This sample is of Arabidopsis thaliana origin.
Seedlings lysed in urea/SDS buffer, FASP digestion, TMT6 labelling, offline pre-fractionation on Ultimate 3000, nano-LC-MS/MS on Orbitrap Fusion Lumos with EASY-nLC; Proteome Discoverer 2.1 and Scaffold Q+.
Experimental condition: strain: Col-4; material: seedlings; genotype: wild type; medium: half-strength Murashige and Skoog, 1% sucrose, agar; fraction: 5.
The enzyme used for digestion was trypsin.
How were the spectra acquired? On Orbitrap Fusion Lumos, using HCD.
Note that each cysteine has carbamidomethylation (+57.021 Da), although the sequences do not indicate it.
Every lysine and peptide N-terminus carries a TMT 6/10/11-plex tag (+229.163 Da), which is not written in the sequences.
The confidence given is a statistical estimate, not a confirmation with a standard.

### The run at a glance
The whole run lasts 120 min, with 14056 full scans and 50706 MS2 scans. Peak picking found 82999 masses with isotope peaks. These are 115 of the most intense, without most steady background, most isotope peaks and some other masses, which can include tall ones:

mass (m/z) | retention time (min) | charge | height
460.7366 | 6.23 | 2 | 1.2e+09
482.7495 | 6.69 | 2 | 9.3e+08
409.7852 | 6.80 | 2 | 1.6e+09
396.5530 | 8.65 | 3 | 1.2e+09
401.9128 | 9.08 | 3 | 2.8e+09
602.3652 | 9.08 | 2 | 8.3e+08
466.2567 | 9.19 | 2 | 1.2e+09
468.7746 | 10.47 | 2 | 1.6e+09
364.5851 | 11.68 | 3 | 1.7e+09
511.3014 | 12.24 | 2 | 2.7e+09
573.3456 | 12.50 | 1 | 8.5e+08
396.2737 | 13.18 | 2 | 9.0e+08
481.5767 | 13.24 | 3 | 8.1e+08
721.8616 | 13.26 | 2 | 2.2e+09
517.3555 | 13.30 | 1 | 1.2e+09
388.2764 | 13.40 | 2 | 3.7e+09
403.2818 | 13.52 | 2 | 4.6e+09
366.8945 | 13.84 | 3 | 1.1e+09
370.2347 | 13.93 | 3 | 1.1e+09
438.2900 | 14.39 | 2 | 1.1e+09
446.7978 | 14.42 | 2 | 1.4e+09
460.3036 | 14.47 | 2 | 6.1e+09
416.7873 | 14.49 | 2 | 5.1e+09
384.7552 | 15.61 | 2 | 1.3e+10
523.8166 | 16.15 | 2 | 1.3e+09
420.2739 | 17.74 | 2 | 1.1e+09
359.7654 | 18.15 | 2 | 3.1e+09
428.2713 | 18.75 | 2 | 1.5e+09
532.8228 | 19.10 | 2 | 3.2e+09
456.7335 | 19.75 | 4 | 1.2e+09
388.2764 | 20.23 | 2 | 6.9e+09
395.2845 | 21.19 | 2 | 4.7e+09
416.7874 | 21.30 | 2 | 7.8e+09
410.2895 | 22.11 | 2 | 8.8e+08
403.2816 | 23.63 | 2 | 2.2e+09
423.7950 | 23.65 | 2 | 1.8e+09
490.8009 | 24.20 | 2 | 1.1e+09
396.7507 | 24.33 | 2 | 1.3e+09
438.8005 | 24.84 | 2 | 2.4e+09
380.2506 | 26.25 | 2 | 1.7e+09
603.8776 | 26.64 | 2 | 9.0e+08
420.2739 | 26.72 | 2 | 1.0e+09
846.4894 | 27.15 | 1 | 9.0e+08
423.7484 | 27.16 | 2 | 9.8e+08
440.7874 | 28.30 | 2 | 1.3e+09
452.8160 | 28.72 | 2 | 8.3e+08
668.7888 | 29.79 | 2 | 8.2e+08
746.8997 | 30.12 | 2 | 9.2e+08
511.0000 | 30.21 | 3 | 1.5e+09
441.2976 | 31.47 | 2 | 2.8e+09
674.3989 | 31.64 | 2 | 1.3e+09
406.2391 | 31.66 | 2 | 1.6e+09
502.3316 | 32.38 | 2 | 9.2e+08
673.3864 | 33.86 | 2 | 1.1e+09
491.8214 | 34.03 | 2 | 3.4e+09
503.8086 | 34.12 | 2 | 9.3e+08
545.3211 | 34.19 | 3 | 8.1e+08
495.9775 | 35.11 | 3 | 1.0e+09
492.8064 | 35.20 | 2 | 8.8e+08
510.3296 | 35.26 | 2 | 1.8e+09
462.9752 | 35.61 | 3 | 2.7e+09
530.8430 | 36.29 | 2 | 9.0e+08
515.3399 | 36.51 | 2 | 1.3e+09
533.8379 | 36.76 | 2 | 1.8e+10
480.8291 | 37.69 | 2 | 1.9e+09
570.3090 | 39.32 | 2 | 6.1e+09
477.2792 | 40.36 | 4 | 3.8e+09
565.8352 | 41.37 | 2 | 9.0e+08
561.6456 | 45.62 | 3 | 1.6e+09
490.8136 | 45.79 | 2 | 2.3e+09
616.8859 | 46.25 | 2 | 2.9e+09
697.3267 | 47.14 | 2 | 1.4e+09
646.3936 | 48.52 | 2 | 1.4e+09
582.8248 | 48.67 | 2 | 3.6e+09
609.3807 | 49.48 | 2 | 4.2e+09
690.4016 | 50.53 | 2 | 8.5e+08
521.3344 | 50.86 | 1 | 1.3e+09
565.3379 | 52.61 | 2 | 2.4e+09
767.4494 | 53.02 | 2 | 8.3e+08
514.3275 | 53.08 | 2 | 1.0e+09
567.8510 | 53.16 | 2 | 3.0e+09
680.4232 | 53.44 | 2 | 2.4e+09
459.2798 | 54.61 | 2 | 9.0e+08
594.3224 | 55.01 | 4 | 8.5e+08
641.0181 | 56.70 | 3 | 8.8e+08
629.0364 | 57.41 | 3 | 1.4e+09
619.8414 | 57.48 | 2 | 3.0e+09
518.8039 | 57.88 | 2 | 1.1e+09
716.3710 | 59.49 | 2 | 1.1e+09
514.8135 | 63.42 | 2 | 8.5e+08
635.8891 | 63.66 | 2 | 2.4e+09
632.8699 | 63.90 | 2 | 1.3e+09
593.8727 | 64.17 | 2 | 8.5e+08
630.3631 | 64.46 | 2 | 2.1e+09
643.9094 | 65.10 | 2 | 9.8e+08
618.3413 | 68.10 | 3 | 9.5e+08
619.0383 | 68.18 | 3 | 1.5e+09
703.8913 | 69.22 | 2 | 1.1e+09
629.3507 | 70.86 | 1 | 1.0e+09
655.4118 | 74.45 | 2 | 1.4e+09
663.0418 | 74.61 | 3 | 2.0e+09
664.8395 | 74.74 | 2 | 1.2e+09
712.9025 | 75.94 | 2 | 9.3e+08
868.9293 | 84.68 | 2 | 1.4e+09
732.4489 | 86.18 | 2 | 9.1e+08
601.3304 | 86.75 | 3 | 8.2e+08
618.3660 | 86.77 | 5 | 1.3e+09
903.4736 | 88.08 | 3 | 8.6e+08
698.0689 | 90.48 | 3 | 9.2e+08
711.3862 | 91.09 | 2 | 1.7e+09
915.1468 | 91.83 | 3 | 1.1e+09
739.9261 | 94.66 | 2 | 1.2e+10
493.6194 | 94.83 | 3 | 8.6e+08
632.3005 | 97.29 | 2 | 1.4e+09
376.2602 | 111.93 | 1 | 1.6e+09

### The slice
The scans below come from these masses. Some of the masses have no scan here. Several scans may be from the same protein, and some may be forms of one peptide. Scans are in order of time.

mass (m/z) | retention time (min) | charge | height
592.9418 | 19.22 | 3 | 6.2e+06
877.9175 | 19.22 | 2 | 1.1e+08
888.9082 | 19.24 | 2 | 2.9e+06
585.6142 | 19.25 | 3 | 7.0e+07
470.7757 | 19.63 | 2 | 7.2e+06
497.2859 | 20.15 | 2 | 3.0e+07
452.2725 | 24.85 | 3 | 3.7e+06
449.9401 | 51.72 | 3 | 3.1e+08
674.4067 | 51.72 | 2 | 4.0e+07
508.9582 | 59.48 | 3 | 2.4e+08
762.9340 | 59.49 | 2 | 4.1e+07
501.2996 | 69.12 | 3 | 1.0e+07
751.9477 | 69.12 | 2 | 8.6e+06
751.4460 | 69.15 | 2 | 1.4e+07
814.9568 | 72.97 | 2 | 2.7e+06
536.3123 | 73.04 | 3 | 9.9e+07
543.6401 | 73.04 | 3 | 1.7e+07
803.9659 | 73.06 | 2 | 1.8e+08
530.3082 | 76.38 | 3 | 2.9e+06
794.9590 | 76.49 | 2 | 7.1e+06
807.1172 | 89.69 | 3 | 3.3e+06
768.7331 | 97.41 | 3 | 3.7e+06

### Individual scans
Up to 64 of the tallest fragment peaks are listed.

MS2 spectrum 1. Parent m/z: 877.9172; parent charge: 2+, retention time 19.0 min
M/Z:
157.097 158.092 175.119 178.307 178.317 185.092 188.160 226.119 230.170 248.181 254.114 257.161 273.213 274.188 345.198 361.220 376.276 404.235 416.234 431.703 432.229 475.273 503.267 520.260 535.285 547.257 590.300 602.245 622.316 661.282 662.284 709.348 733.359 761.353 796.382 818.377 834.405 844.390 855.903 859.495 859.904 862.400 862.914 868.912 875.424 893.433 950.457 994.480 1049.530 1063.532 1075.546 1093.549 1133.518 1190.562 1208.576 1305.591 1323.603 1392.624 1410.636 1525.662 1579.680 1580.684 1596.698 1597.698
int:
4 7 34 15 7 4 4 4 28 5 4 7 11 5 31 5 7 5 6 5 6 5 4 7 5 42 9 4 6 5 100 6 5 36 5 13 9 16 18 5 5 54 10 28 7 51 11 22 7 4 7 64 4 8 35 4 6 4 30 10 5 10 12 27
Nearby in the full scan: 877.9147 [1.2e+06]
Peaks accounted for:
- int. PS-CO, 157.097
- y1-NH3, 158.092
- y1, 175.119
- int. PS, 185.092
- whole tag, 230.170
- y2-NH3, 257.161
- y2, 274.188
- b1, 345.198
- y3, 361.220
- a2, 404.235
- b2, 432.229
- y5, 535.285
- b3, 547.257
- y6, 622.316
- b4, 662.284
- y7, 709.348
- a5, 733.359
- b5, 761.353
- y8, 796.382
- a6, 834.405
- b6-H2O, 844.390
- b6, 862.400
- precursor-H2O(2+), 868.912
- y9-H2O, 875.424
- y9, 893.433
- y10, 994.480
- y11-H2O, 1075.546
- y11, 1093.549
- b9, 1133.518
- y12-H2O, 1190.562
- y12, 1208.576
- y13-H2O, 1305.591
- y13, 1323.603
- y14-H2O, 1392.624
- y14, 1410.636
Putative IDs:
  DSDDVTPSSSSSSVR (prob. 0.99)

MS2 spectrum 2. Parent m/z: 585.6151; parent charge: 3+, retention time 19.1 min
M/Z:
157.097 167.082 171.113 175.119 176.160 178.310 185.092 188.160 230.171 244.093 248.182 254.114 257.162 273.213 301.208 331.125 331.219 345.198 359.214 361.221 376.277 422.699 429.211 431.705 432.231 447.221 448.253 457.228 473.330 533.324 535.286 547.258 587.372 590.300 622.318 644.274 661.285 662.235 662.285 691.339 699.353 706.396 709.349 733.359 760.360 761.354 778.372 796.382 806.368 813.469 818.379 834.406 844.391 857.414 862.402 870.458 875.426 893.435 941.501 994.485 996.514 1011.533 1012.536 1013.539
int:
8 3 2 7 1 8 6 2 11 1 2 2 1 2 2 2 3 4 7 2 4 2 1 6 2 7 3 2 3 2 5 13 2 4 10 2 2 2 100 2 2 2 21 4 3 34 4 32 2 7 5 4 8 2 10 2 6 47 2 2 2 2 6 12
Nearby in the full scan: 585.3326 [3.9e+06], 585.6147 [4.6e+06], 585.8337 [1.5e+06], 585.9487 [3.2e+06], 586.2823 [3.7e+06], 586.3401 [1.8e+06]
Same neutral mass as scan 1, in a different charge state and at about the same time. Recurring here: scan 1's y1, y3, y5, y6, y7, y8, y9 and y10.
Peaks accounted for:
- int. PS-CO, 157.097
- int. PS-H2O, 167.082
- y1, 175.119
- int. PS, 185.092
- whole tag, 230.171
- y2-NH3, 257.162
- b1, 345.198
- y3, 361.221
- b2, 432.231
- y9(2+), 447.221
- y4, 448.253
- y5, 535.286
- b3, 547.258
- y6, 622.318
- b4-H2O, 644.274
- b4, 662.285
- y7-H2O, 691.339
- y7, 709.349
- a5, 733.359
- b5, 761.354
- y8-H2O, 778.372
- y8, 796.382
- a6, 834.406
- b6-H2O, 844.391
- b6, 862.402
- y9-H2O, 875.426
- y9, 893.435
- y10, 994.485
Putative IDs:
  DSDDVTPSSSSSSVR (prob. 0.99)

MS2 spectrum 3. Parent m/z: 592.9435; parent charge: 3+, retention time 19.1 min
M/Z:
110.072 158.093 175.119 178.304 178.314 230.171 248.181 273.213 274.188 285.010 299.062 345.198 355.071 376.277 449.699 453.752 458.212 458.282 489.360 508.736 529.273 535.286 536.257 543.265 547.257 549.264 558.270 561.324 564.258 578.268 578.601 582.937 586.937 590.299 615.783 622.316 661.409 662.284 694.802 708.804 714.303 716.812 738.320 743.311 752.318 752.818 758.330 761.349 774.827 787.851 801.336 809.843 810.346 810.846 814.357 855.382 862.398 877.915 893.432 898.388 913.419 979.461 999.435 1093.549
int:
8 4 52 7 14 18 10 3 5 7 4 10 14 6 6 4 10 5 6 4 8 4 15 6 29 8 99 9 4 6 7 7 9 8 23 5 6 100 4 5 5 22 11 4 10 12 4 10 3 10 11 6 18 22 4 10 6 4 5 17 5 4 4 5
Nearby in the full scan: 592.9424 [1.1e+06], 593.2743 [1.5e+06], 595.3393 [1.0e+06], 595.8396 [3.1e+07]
Peaks accounted for: no ion series assigned
Putative IDs: no reliable match

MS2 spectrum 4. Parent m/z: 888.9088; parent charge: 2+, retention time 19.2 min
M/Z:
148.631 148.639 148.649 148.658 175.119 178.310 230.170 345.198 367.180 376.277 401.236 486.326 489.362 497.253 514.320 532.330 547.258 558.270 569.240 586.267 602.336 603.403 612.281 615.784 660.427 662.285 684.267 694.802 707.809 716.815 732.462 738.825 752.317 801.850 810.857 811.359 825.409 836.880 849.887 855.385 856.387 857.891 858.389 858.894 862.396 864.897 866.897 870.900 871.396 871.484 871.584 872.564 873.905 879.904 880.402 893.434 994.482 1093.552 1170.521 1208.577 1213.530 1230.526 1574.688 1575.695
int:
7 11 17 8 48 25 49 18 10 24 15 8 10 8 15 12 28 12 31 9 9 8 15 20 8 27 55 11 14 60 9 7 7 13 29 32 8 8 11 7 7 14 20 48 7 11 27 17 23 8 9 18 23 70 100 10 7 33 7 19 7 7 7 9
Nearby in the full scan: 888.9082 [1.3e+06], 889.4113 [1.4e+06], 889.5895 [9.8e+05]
Peaks accounted for:
- y1, 175.119
- whole tag, 230.170
- b1, 345.198
- b3, 569.240
- b4, 684.267
- y14-H2O(2+), 707.809
- y14(2+), 716.815
- precursor-H2O(2+), 879.904
- precursor-NH3(2+), 880.402
- y9, 893.434
- y10, 994.482
- y11, 1093.552
- y12, 1208.577
Putative IDs:
  DSDDVTPSSSSSSVR with a sodium ion in place of a proton (+21.982 Da) (unlocalised) (prob. 0.40)

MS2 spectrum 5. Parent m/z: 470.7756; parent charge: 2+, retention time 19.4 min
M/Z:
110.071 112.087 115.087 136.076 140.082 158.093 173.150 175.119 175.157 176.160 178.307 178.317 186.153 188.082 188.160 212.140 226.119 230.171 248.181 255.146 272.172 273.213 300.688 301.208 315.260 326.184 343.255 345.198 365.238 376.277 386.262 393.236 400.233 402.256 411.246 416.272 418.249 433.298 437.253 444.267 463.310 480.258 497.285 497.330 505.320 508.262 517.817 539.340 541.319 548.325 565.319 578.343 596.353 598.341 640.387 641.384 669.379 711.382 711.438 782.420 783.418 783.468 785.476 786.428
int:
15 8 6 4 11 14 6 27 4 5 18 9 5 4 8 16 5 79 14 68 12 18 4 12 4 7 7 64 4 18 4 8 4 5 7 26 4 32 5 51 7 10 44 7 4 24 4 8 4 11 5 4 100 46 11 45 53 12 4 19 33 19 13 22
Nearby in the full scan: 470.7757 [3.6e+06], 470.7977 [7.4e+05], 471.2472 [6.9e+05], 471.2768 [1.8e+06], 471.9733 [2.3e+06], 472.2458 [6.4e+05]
Peaks accounted for:
- immonium R-NH3, 112.087
- y1-NH3, 158.093
- y1, 175.119
- int. PGA, 226.119
- whole tag, 230.171
- y2-NH3, 255.146
- y2, 272.172
- y3-NH3, 326.184
- b1, 345.198
- y4, 400.233
- a2, 416.272
- b2, 444.267
- y5-NH3, 480.258
- y5, 497.285
- b3, 541.319
- y6, 596.353
- b4, 598.341
- a5, 641.384
- b5, 669.379
Putative IDs:
  DVPGAPR (prob. 0.99)

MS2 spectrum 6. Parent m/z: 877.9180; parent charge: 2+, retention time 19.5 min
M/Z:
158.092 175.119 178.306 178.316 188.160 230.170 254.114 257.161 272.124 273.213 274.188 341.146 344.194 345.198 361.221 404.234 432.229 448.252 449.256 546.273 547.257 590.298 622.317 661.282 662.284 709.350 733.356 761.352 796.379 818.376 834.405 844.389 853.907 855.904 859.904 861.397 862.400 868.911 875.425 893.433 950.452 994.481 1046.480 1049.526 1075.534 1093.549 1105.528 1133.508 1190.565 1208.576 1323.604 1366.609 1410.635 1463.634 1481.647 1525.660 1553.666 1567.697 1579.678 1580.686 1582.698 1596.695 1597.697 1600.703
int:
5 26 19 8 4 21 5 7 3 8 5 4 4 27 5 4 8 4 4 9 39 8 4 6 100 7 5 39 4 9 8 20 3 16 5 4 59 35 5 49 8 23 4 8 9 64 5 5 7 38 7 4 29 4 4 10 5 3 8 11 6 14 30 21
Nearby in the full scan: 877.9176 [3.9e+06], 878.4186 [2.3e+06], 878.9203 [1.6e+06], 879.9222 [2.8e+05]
Same precursor as scan 1. Shared peaks include scan 1's y7, y8, y9, y10, y11, y12, y13 and y14.
Peaks accounted for:
- y1-NH3, 158.092
- y1, 175.119
- whole tag, 230.170
- int. PSS-H2O, 254.114
- y2-NH3, 257.161
- int. PSS, 272.124
- y2, 274.188
- y3-NH3, 344.194
- b1, 345.198
- y3, 361.221
- a2, 404.234
- b2, 432.229
- y4, 448.252
- b3, 547.257
- y6, 622.317
- b4, 662.284
- y7, 709.350
- a5, 733.356
- b5, 761.352
- y8, 796.379
- a6, 834.405
- b6-H2O, 844.389
- b6, 862.400
- precursor-H2O(2+), 868.911
- y9-H2O, 875.425
- y9, 893.433
- y10, 994.481
- b8, 1046.480
- y11-H2O, 1075.534
- y11, 1093.549
- a9, 1105.528
- b9, 1133.508
- y12-H2O, 1190.565
- y12, 1208.576
- y13, 1323.604
- y14, 1410.635
- b13-H2O, 1463.634
- b13, 1481.647
Putative IDs:
  DSDDVTPSSSSSSVR (prob. 0.99)

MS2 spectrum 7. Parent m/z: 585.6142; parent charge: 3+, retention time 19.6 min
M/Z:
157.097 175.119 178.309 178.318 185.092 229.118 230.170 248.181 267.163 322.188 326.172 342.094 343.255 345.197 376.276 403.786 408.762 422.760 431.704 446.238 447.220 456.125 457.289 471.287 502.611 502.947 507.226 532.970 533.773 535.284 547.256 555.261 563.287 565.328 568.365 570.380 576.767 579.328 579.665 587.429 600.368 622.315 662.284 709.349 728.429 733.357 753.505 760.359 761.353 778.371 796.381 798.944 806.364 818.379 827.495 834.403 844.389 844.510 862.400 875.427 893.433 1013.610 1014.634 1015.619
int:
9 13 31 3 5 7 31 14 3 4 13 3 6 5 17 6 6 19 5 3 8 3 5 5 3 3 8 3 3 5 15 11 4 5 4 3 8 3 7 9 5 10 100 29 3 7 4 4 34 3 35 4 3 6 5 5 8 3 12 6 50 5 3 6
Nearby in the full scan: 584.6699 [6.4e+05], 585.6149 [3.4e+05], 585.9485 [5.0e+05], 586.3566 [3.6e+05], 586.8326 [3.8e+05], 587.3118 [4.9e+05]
Same neutral mass as scan 6, at another charge and at about the same time. Recurring here: that scan's b4, b5, b6, y1, y6, y7, y8 and y9.
Peaks accounted for:
- int. PS-CO, 157.097
- y1, 175.119
- int. PS, 185.092
- whole tag, 230.170
- b1, 345.197
- y9(2+), 447.220
- y5, 535.284
- b3, 547.256
- y6, 622.315
- b4, 662.284
- y7, 709.349
- a5, 733.357
- b5, 761.353
- y8-H2O, 778.371
- y8, 796.381
- a6, 834.403
- b6-H2O, 844.389
- b6, 862.400
- y9-H2O, 875.427
- y9, 893.433
Putative IDs:
  DSDDVTPSSSSSSVR (prob. 0.99)

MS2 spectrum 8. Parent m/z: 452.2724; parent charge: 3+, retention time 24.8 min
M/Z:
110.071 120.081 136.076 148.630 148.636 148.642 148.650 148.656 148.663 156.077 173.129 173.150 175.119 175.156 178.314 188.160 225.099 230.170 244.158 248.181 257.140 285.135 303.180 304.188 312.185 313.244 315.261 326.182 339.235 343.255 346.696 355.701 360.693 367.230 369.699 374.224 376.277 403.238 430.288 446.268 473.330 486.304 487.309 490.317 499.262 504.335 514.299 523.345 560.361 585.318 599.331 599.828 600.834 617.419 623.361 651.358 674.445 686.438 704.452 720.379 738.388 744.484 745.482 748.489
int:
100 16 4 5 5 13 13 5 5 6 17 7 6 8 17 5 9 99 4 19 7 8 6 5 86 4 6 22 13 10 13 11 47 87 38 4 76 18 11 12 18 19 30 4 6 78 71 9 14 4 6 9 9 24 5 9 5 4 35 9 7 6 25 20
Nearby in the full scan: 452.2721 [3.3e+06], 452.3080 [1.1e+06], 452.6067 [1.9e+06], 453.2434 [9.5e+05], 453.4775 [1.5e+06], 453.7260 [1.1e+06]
Peaks accounted for:
- immonium H, 110.071
- immonium F, 120.081
- int. HS, 225.099
- whole tag, 230.170
- y2-NH3(2+), 244.158
- int. FH-CO, 257.140
- int. FH, 285.135
- b3(2+), 326.182
- a1, 339.235
- b4-H2O(2+), 360.693
- b1, 367.230
- b4(2+), 369.699
- y1, 376.277
- precursor-H2O(3+), 446.268
- a2, 486.304
- y2-NH3, 487.309
- y2, 504.335
- b2, 514.299
- y3, 617.419
- a3, 623.361
- b3, 651.358
- y4-H2O, 686.438
- y4, 704.452
- b4-H2O, 720.379
- b4, 738.388
Putative IDs:
  HFHSIQK (prob. 0.99)

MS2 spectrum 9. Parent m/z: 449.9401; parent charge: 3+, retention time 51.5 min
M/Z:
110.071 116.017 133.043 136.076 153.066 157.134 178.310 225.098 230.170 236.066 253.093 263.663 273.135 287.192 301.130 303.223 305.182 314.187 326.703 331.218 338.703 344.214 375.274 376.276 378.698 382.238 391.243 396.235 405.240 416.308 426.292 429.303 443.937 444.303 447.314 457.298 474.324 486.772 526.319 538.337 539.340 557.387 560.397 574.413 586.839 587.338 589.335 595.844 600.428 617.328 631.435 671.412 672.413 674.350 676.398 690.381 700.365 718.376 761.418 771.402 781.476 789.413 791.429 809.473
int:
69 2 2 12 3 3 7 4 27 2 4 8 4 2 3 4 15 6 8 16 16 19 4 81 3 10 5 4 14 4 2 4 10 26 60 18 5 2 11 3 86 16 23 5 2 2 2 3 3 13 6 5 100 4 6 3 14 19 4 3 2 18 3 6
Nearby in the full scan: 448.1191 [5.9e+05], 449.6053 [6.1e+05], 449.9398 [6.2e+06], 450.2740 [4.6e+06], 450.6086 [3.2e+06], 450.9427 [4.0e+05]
Peaks accounted for:
- immonium H, 110.071
- immonium Y, 136.076
- int. DH-CO, 225.098
- whole tag, 230.170
- int. DH, 253.093
- int. HY-CO, 273.135
- int. HY, 301.130
- a1, 303.223
- b1, 331.218
- y3(2+), 338.703
- y1, 376.276
- b5-H2O(2+), 396.235
- b5(2+), 405.240
- a2, 416.308
- b2-H2O, 426.292
- precursor-H2O(3+), 443.937
- b2, 444.303
- b6(2+), 486.772
- y2, 539.340
- b3, 557.387
- b4, 672.413
- y3, 676.398
- a5, 781.476
- y4, 791.429
- b5, 809.473
Putative IDs:
  TLLDHYK (prob. 0.99)
Further peaks fit a co-eluting peptide: NLCTAIAK, charge 3, m/z 450.27; its peaks: y2 447.314, b2 457.298, y3 560.397, b3 617.328, y4 631.435, b4 718.376, b5 789.413

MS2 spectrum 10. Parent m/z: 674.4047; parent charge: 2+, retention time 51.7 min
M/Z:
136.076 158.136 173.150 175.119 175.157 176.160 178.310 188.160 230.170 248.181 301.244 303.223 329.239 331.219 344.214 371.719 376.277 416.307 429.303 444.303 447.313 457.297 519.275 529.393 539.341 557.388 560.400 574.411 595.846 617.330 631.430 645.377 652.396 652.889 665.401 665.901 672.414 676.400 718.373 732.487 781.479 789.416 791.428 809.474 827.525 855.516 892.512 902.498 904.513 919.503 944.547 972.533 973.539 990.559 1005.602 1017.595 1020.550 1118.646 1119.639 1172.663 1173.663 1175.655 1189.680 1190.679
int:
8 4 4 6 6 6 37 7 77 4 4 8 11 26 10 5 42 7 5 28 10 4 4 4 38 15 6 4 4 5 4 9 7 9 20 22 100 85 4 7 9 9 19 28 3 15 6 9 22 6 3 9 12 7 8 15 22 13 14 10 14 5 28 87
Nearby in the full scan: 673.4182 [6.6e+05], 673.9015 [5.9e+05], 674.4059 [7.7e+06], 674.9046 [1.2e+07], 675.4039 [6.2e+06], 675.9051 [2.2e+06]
The same neutral mass as scan 9, in a different charge state and at about the same time. Recurring here: scan 9's b2, b3, b4, b5, y1, y2, y3 and y4.
Peaks accounted for:
- immonium Y, 136.076
- whole tag, 230.170
- a1, 303.223
- b1, 331.219
- y1, 376.277
- a2, 416.307
- b2, 444.303
- a3, 529.393
- y2, 539.341
- b3, 557.388
- precursor-H2O(2+), 665.401
- precursor-NH3(2+), 665.901
- b4, 672.414
- y3, 676.400
- a5, 781.479
- y4, 791.428
- b5, 809.474
- y5, 904.513
- a6, 944.547
- b6, 972.533
- y6, 1017.595
Putative IDs:
  TLLDHYK (prob. 0.99)
Further peaks fit a co-eluting peptide: NLCTAIAK, charge 2, m/z 674.91; its peaks: y2 447.313, b2 457.297, y3 560.400, b3 617.330, b4 718.373, y5 732.487, b5 789.416, y6 892.512, b6 902.498, b7 973.539, y7 1005.602

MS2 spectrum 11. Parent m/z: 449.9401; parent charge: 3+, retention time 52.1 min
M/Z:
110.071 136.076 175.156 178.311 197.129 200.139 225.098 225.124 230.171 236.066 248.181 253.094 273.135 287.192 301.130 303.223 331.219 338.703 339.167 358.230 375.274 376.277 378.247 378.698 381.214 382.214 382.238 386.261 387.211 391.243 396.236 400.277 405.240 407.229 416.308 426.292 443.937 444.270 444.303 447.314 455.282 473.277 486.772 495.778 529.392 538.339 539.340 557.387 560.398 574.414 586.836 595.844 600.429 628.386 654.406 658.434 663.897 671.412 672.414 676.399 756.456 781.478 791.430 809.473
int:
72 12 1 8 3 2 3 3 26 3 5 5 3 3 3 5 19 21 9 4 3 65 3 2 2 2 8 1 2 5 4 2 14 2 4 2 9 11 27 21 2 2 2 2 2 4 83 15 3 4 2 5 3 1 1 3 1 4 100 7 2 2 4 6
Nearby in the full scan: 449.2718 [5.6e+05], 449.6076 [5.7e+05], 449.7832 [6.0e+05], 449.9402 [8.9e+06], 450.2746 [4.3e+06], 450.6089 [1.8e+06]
Same precursor as scan 9. Recurring here: scan 9's b5, b5(2+), b6(2+), y1, y2, y3, y3(2+) and y4.
Peaks accounted for:
- immonium H, 110.071
- immonium Y, 136.076
- int. DH-CO, 225.098
- whole tag, 230.171
- int. DH, 253.094
- int. HY-CO, 273.135
- int. HY, 301.130
- a1, 303.223
- b1, 331.219
- y3(2+), 338.703
- y1, 376.277
- y4-H2O(2+), 387.211
- b5-H2O(2+), 396.236
- b5(2+), 405.240
- a2, 416.308
- b2-H2O, 426.292
- precursor-H2O(3+), 443.937
- precursor-H2O(3+) isotope, 444.270
- b2, 444.303
- b6(2+), 486.772
- a3, 529.392
- y2, 539.340
- b3, 557.387
- b4-H2O, 654.406
- b4, 672.414
- y3, 676.399
- a5, 781.478
- y4, 791.430
- b5, 809.473
Putative IDs:
  TLLDHYK (prob. 0.99)

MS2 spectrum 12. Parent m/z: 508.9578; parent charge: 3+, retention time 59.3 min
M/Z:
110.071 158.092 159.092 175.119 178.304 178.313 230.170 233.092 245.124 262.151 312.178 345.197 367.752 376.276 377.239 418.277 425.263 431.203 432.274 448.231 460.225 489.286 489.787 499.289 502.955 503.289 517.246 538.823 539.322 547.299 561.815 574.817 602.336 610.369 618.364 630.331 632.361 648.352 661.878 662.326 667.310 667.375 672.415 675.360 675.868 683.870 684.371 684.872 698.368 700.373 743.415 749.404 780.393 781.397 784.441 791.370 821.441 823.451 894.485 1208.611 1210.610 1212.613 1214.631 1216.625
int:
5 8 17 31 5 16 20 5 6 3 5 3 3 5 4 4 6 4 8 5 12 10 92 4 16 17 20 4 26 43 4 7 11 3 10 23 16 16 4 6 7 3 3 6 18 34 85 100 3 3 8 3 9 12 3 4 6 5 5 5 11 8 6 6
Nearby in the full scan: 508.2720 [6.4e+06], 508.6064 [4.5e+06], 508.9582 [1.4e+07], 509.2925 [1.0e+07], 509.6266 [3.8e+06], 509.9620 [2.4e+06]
Peaks accounted for:
- y1-NH3, 158.092
- immonium W, 159.092
- y1, 175.119
- whole tag, 230.170
- y2-NH3, 245.124
- y2, 262.151
- b2(2+), 367.752
- b1, 377.239
- y3-NH3, 431.203
- b3(2+), 432.274
- y3, 448.231
- b4(2+), 489.787
- precursor-H2O(3+), 502.955
- precursor-H2O(3+) isotope, 503.289
- b5(2+), 539.322
- y4, 547.299
- y7(2+), 574.817
- int. KED, 602.336
- b6(2+), 632.361
- y5, 662.326
- y6, 791.370
Putative IDs:
  FKEDVWSR (prob. 0.99)

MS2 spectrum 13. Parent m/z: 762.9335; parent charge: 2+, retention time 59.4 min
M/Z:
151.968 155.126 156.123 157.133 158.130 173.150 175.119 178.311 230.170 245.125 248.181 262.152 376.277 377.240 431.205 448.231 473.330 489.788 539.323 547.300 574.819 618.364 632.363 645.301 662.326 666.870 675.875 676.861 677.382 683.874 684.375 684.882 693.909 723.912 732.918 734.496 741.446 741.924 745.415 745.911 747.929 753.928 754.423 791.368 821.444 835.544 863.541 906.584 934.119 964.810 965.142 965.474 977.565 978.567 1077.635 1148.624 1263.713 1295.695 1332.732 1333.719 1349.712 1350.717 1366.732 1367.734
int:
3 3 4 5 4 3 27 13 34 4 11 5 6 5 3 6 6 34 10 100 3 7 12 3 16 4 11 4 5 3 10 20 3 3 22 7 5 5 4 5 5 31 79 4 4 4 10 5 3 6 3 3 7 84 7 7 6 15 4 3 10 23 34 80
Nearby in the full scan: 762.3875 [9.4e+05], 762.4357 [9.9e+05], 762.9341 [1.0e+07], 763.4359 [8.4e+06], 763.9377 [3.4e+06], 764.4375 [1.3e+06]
The same neutral mass as scan 12, at another charge and at about the same time. Recurring here: scan 12's b6(2+), y1, y2, y3, y4, y5, y6 and y7(2+).
Peaks accounted for:
- y1, 175.119
- whole tag, 230.170
- y2-NH3, 245.125
- y2, 262.152
- b1, 377.240
- y3-NH3, 431.205
- y3, 448.231
- b4(2+), 489.788
- b5(2+), 539.323
- y4, 547.300
- y7(2+), 574.819
- b6(2+), 632.363
- y5-NH3, 645.301
- y5, 662.326
- b7-H2O(2+), 666.870
- b7(2+), 675.875
- b2, 734.496
- precursor-H2O(2+), 753.928
- precursor-NH3(2+), 754.423
- y6, 791.368
- a3, 835.544
- b3, 863.541
- b4, 978.567
- b5, 1077.635
- y7, 1148.624
- b6, 1263.713
- b7-H2O, 1332.732
- b7-NH3, 1333.719
Putative IDs:
  FKEDVWSR (prob. 0.99)

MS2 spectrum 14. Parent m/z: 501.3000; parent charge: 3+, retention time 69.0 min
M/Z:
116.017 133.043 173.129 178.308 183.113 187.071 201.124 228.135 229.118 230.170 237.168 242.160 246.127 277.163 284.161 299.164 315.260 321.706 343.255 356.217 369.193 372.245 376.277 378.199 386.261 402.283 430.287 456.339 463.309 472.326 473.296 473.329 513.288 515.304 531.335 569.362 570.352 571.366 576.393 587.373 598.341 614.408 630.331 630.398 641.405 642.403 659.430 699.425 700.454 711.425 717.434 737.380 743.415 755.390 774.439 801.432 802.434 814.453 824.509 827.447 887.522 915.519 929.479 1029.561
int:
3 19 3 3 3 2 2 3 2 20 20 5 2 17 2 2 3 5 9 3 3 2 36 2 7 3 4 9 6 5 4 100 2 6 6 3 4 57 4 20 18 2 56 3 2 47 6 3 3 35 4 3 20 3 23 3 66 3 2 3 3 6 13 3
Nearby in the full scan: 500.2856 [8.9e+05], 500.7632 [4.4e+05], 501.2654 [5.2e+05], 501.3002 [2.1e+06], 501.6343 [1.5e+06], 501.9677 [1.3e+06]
Peaks accounted for:
- immonium C(cam), 133.043
- int. DA, 187.071
- int. LD-CO, 201.124
- int. IN, 228.135
- int. LD, 229.118
- whole tag, 230.170
- y2(2+), 237.168
- a1, 315.260
- b1, 343.255
- y1, 376.277
- b2, 456.339
- y2, 473.329
- y3-H2O, 569.362
- b3, 571.366
- y3, 587.373
- a4, 614.408
- b4, 642.403
- y4, 700.454
- a5, 774.439
- b5, 802.434
- a6, 887.522
- b6, 915.519
- b7, 1029.561
Putative IDs:
  LLDACINPK (prob. 0.99)

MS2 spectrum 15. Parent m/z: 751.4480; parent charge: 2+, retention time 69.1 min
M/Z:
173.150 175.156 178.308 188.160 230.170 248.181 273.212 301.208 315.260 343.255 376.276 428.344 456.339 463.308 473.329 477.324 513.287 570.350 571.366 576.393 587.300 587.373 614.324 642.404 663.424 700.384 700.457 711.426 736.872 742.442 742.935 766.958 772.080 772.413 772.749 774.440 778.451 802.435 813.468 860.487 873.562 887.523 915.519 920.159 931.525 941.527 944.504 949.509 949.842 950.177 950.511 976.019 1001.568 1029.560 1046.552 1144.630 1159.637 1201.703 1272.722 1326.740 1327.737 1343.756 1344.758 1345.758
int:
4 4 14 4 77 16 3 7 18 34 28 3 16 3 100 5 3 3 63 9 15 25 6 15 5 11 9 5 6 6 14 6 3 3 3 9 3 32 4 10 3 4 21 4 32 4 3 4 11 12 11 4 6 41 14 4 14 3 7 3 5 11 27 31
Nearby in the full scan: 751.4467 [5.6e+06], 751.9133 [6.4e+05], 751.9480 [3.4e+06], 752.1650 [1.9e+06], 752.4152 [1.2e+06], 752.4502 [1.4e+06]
Same neutral mass as scan 14, in a different charge state and at about the same time. Shared peaks include that scan's b4, b5, b6, b7, y1, y2, y3 and y4.
Peaks accounted for:
- whole tag, 230.170
- a1, 315.260
- b1, 343.255
- y1, 376.276
- a2, 428.344
- b2, 456.339
- y2, 473.329
- y3-NH3, 570.350
- b3, 571.366
- y3, 587.373
- b4, 642.404
- y4, 700.457
- precursor-H2O(2+), 742.442
- precursor-NH3(2+), 742.935
- a5, 774.440
- b5, 802.435
- y5, 860.487
- a6, 887.523
- b6, 915.519
- y6, 931.525
- a7, 1001.568
- b7, 1029.560
- y7, 1046.552
- y8, 1159.637
Putative IDs:
  LLDACINPK (prob. 0.99)

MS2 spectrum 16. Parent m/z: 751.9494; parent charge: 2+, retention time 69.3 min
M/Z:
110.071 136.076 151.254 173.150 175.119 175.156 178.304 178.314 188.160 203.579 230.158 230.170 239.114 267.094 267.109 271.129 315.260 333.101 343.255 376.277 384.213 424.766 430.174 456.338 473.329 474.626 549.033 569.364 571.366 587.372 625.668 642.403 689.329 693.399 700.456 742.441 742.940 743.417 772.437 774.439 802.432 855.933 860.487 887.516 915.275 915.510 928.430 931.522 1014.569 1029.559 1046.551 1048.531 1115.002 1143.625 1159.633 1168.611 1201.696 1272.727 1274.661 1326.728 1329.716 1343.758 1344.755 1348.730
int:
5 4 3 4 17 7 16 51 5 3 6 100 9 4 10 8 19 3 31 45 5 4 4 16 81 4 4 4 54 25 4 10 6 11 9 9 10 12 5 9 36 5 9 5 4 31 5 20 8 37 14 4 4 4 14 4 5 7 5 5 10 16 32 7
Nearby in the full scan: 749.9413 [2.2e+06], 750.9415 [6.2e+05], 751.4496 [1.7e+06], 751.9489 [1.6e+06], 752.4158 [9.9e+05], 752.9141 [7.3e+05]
Peaks accounted for:
- whole tag, 230.170
- a1, 315.260
- b1, 343.255
- y1, 376.277
- b2, 456.338
- y2, 473.329
- y3-H2O, 569.364
- b3, 571.366
- y3, 587.372
- b4, 642.403
- y4, 700.456
- precursor-H2O(2+), 742.441
- precursor-H2O(2+) isotope, 742.940
- a5, 774.439
- b5, 802.432
- y5, 860.487
- b6, 915.510
- y6, 931.522
- b7, 1029.559
- y7, 1046.551
- y8, 1159.633
Putative IDs:
  LLDACINPK isolated at M+1 (prob. 0.99)

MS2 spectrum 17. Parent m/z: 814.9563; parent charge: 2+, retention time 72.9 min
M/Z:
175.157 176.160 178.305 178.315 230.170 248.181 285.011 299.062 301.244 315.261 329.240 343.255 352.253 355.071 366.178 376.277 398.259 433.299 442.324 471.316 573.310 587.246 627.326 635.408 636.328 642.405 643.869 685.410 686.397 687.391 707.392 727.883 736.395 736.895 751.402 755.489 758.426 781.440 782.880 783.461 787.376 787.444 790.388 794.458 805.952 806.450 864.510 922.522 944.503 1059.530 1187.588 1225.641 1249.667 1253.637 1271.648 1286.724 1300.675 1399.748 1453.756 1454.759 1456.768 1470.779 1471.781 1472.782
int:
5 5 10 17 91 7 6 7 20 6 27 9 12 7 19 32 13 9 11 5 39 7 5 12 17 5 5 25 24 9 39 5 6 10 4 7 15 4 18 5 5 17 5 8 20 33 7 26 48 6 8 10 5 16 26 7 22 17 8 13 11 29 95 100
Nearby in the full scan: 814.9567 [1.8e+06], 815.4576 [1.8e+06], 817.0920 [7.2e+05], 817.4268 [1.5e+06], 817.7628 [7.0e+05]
Peaks accounted for:
- whole tag, 230.170
- a1, 301.244
- b1, 329.240
- y1, 376.277
- b2, 442.324
- b4, 685.410
- precursor-H2O(2+), 805.952
- precursor-NH3(2+), 806.450
- y6, 944.503
- y7, 1059.530
- y8, 1187.588
- a9, 1225.641
- b9, 1253.637
- y9, 1300.675
Putative IDs:
  VLQDGNVFEK plus a sodium ion in place of a proton (+21.982 Da), site not determined (prob. 0.90)

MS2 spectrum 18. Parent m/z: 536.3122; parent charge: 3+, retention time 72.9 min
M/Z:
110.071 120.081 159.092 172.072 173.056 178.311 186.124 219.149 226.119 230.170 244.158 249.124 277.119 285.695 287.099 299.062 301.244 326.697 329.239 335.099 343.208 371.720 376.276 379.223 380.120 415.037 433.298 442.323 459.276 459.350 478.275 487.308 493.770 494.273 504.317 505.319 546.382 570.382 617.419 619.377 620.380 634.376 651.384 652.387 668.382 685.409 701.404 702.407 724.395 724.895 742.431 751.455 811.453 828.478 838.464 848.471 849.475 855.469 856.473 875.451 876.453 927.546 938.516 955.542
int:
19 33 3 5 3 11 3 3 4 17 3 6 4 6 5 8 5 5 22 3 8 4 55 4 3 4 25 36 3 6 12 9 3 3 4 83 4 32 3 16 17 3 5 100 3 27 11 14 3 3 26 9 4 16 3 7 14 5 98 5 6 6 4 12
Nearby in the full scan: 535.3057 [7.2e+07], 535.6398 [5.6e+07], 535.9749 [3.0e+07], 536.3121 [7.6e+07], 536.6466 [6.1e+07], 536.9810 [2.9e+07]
Compared with scan 17, the neutral mass is about 21.98 Da lighter. Shared peaks include scan 17's b1, b2, b4 and y1.
Peaks accounted for:
- immonium F, 120.081
- int. GN, 172.072
- int. DG, 173.056
- whole tag, 230.170
- y2-H2O(2+), 244.158
- int. FE-CO, 249.124
- int. FE, 277.119
- int. DGN, 287.099
- a1, 301.244
- y3(2+), 326.697
- b1, 329.239
- y1, 376.276
- b2, 442.323
- y2-H2O, 487.308
- y2, 505.319
- b3, 570.382
- y3-H2O, 634.376
- y3, 652.387
- b4-NH3, 668.382
- b4, 685.409
- b5, 742.431
- y4, 751.455
- a6, 828.478
- b6-H2O, 838.464
- y5-NH3, 848.471
- b6, 856.473
- a7, 927.546
- b7-NH3, 938.516
- b7, 955.542
Putative IDs:
  VLQDGNVFEK (prob. 0.99)

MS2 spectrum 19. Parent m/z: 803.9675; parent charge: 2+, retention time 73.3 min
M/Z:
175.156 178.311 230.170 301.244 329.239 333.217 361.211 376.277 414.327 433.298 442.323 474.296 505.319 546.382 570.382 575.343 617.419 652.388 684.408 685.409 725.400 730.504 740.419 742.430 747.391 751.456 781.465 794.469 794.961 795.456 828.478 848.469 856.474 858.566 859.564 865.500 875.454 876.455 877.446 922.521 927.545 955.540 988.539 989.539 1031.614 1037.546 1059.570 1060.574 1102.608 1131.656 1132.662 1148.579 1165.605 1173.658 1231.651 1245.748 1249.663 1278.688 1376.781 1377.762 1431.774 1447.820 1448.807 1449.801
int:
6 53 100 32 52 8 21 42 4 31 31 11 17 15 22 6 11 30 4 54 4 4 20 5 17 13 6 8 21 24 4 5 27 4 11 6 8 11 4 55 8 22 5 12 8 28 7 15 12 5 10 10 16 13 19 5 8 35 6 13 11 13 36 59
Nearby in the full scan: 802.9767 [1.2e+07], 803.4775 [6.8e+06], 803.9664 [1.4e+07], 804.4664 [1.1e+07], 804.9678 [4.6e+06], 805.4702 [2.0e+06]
The same neutral mass as scan 18, at another charge and at about the same time. Recurring here: scan 18's b4, b5, b6, b7, y1, y2, y3 and y4.
Peaks accounted for:
- whole tag, 230.170
- a1, 301.244
- b1, 329.239
- y1, 376.277
- a2, 414.327
- b2, 442.323
- y2, 505.319
- b3, 570.382
- y3, 652.388
- b4, 685.409
- b5-NH3, 725.400
- b5, 742.430
- y4, 751.456
- precursor-H2O(2+), 794.961
- precursor-NH3(2+), 795.456
- a6, 828.478
- y5-NH3, 848.469
- b6, 856.474
- y5, 865.500
- y6, 922.521
- a7, 927.545
- b7, 955.540
- y7, 1037.546
- b8, 1102.608
- y8-NH3, 1148.579
- y8, 1165.605
- b9, 1231.651
- y9, 1278.688
Putative IDs:
  VLQDGNVFEK (prob. 0.99)

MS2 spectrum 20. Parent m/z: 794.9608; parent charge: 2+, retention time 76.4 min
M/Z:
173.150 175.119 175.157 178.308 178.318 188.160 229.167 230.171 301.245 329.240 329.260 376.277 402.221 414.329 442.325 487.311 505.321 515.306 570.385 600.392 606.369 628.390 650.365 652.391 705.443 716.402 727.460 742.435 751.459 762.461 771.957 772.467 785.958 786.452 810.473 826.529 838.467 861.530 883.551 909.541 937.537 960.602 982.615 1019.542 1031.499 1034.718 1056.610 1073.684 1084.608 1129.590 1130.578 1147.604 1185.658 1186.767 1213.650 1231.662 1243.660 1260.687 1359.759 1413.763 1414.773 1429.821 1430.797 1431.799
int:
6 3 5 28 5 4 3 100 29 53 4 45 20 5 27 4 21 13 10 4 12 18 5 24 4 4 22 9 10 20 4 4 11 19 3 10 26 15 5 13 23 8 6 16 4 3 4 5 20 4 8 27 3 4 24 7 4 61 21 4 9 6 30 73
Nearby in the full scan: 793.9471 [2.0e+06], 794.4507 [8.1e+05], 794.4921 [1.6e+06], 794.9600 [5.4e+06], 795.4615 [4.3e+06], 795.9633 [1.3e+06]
Against scan 18, this peptide measures about 18.01 Da lighter. The peaks in common include scan 18's b1, b2, b3, y1, y2, y3 and y4. Shifted by that mass: that scan's b6 to 838.467, b7 to 937.537.
Peaks accounted for:
- whole tag, 230.171
- a1, 301.245
- b1, 329.240
- y1, 376.277
- a2, 414.329
- b2, 442.325
- y2-H2O, 487.311
- y2, 505.321
- b3, 570.385
- y3, 652.391
- y4, 751.459
- precursor-H2O(2+), 785.958
- precursor-NH3(2+), 786.452
- a6, 810.473
- b6, 838.467
- a7, 909.541
- b7, 937.537
- y7, 1019.542
- a8, 1056.610
- b8, 1084.608
- y8-H2O, 1129.590
- y8-NH3, 1130.578
- y8, 1147.604
- a9, 1185.658
- b9, 1213.650
- y9-NH3, 1243.660
- y9, 1260.687
Putative IDs:
  VLQD[-18.0106]GNVFEK (prob. 0.60)

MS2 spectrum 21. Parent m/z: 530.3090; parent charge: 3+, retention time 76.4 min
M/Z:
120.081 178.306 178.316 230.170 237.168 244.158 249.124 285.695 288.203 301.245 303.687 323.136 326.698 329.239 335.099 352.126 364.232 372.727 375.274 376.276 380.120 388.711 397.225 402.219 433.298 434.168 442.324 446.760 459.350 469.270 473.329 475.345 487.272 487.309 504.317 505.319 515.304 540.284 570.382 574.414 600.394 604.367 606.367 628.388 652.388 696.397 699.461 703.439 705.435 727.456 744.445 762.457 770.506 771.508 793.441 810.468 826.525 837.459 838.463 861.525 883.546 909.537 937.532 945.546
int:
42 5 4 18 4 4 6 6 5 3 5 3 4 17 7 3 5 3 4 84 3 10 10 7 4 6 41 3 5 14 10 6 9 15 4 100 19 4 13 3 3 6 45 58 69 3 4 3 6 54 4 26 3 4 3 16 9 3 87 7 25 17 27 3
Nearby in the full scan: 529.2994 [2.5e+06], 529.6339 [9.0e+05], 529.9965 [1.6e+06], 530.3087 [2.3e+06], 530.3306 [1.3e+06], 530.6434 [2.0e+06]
Compared with scan 18, the neutral mass is about 18.01 Da lighter. Shared peaks include scan 18's b1, b2, b3, y1, y2, y3 and y3(2+). Shifted by that mass: that scan's b6 to 838.463, b7 to 937.532.
Peaks accounted for:
- immonium F, 120.081
- whole tag, 230.170
- y2-H2O(2+), 244.158
- a1, 301.245
- y3(2+), 326.698
- b1, 329.239
- y1, 376.276
- b2, 442.324
- y2-H2O, 487.309
- y2, 505.319
- b3, 570.382
- y3, 652.388
- a6, 810.468
- b6, 838.463
- a7, 909.537
- b7, 937.532
Putative IDs:
  VLQD[-18.0106]GNVFEK (prob. 0.85)

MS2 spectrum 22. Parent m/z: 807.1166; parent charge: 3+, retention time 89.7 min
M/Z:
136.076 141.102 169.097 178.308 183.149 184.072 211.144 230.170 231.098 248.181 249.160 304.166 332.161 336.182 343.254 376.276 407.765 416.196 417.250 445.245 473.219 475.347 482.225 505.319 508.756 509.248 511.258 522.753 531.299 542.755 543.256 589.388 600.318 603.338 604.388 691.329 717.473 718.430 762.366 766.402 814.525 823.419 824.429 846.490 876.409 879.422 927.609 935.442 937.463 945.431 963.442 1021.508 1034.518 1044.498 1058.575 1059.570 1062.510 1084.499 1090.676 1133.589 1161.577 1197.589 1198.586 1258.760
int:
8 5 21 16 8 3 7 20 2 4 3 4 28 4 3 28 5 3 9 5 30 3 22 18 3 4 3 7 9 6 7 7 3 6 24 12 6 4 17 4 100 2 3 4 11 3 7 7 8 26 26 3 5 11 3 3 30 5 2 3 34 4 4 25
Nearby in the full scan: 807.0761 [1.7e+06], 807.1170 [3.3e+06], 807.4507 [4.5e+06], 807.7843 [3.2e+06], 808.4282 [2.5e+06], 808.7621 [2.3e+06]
Peaks accounted for:
- immonium Y, 136.076
- int. PA-CO, 141.102
- int. PA, 169.097
- int. IP-CO, 183.149
- int. IP, 211.144
- whole tag, 230.170
- int. TE, 231.098
- int. PAY, 332.161
- y1, 376.276
- y5(2+), 407.765
- int. PAYI, 445.245
- y2, 505.319
- b3, 531.299
- y3, 604.388
- b4, 691.329
- y4, 717.473
- b5, 762.366
- y5, 814.525
- b6, 876.409
- y6, 927.609
- a7, 935.442
- b7-H2O, 945.431
- b7, 963.442
- a8, 1034.518
- b8-H2O, 1044.498
- b8, 1062.510
- y7, 1090.676
- a9, 1133.589
- b9, 1161.577
- y9, 1258.760
Putative IDs:
  ATECANSVVPAYIPIVEK (prob. 0.99)

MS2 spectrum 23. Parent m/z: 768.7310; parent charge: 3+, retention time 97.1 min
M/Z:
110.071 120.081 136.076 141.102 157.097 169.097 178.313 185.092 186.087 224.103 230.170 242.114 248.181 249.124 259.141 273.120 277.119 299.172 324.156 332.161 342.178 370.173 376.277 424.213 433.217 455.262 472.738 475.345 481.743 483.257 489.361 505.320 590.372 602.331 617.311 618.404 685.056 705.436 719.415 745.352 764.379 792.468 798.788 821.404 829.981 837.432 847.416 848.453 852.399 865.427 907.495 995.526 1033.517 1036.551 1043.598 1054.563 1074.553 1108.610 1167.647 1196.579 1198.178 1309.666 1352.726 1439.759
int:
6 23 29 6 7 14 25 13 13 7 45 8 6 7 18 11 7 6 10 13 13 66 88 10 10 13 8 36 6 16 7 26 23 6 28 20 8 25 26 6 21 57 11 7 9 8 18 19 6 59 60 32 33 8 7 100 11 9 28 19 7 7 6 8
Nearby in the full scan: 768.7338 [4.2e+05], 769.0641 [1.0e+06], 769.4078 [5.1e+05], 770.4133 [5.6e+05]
Peaks accounted for:
- immonium F, 120.081
- immonium Y, 136.076
- whole tag, 230.170
- int. PAY, 332.161
- y1, 376.277
- y2, 475.345
- y3, 590.372
- b5, 617.311
- y4, 719.415
- b6, 764.379
- a7, 837.432
- b7-H2O, 847.416
- y5, 848.453
- b7, 865.427
- y6, 995.526
- b9, 1033.517
- y7, 1108.610
- b10, 1196.579
- b11, 1309.666
- y10, 1439.759
Putative IDs:
  GGGTDFTPAYIFEEDVK (prob. 0.99)

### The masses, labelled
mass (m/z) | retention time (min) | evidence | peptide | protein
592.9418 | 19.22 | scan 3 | unknown | -
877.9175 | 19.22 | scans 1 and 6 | DSDDVTPSSSSSSVR | CPX1
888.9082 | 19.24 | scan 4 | DSDDVTPSSSSSSVR plus a sodium ion in place of a proton (+21.982 Da), site not determined (only a guess) | CPX1, if the peptide is right
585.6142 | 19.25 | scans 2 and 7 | DSDDVTPSSSSSSVR | CPX1
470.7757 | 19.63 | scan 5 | DVPGAPR | CPX1 (or a close relative)
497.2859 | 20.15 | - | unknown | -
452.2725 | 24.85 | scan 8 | HFHSIQK | CPX1
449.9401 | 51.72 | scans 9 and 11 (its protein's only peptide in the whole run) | TLLDHYK | AGT1 (rests on one peptide)
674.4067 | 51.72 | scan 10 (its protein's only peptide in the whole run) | TLLDHYK | AGT1 (rests on one peptide)
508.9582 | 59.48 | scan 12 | FKEDVWSR | CPX1 (or a close relative)
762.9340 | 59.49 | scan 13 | FKEDVWSR | CPX1 (or a close relative)
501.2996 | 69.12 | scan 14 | LLDACINPK | CPX1
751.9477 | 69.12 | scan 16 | LLDACINPK isolated at M+1 | CPX1
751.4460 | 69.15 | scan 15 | LLDACINPK | CPX1
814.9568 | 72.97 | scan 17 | VLQDGNVFEK and a sodium ion in place of a proton (+21.982 Da), position not fixed by the fragments | CPX1
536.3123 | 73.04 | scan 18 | VLQDGNVFEK | CPX1
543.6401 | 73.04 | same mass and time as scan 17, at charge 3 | VLQDGNVFEK with a sodium ion in place of a proton (+21.982 Da) (unlocalised) | CPX1
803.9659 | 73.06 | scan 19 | VLQDGNVFEK | CPX1
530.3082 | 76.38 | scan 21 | VLQD[-18.0106]GNVFEK | CPX1
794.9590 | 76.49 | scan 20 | VLQD[-18.0106]GNVFEK (uncertain) | CPX1, if the peptide is right
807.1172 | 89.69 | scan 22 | ATECANSVVPAYIPIVEK | CPX1
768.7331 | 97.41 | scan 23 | GGGTDFTPAYIFEEDVK | CPX1 (or a close relative)

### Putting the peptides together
- Scans 1, 2, 5, 6, 7, 8, 12, 13, 14, 15, 16, 17, 18, 19, 21, 22 and 23: 8 peptides of Coproporphyrinogen-III oxidase 1, chloroplastic (CPX1, Q9LR75). These scans cover residues 67-81, 108-115, 125-134, 201-207, 212-235, 288-305 and 375-383 of its 386 residues. 3 of the peptides could also come from a close relative. Scans 4 and 20 may belong here too.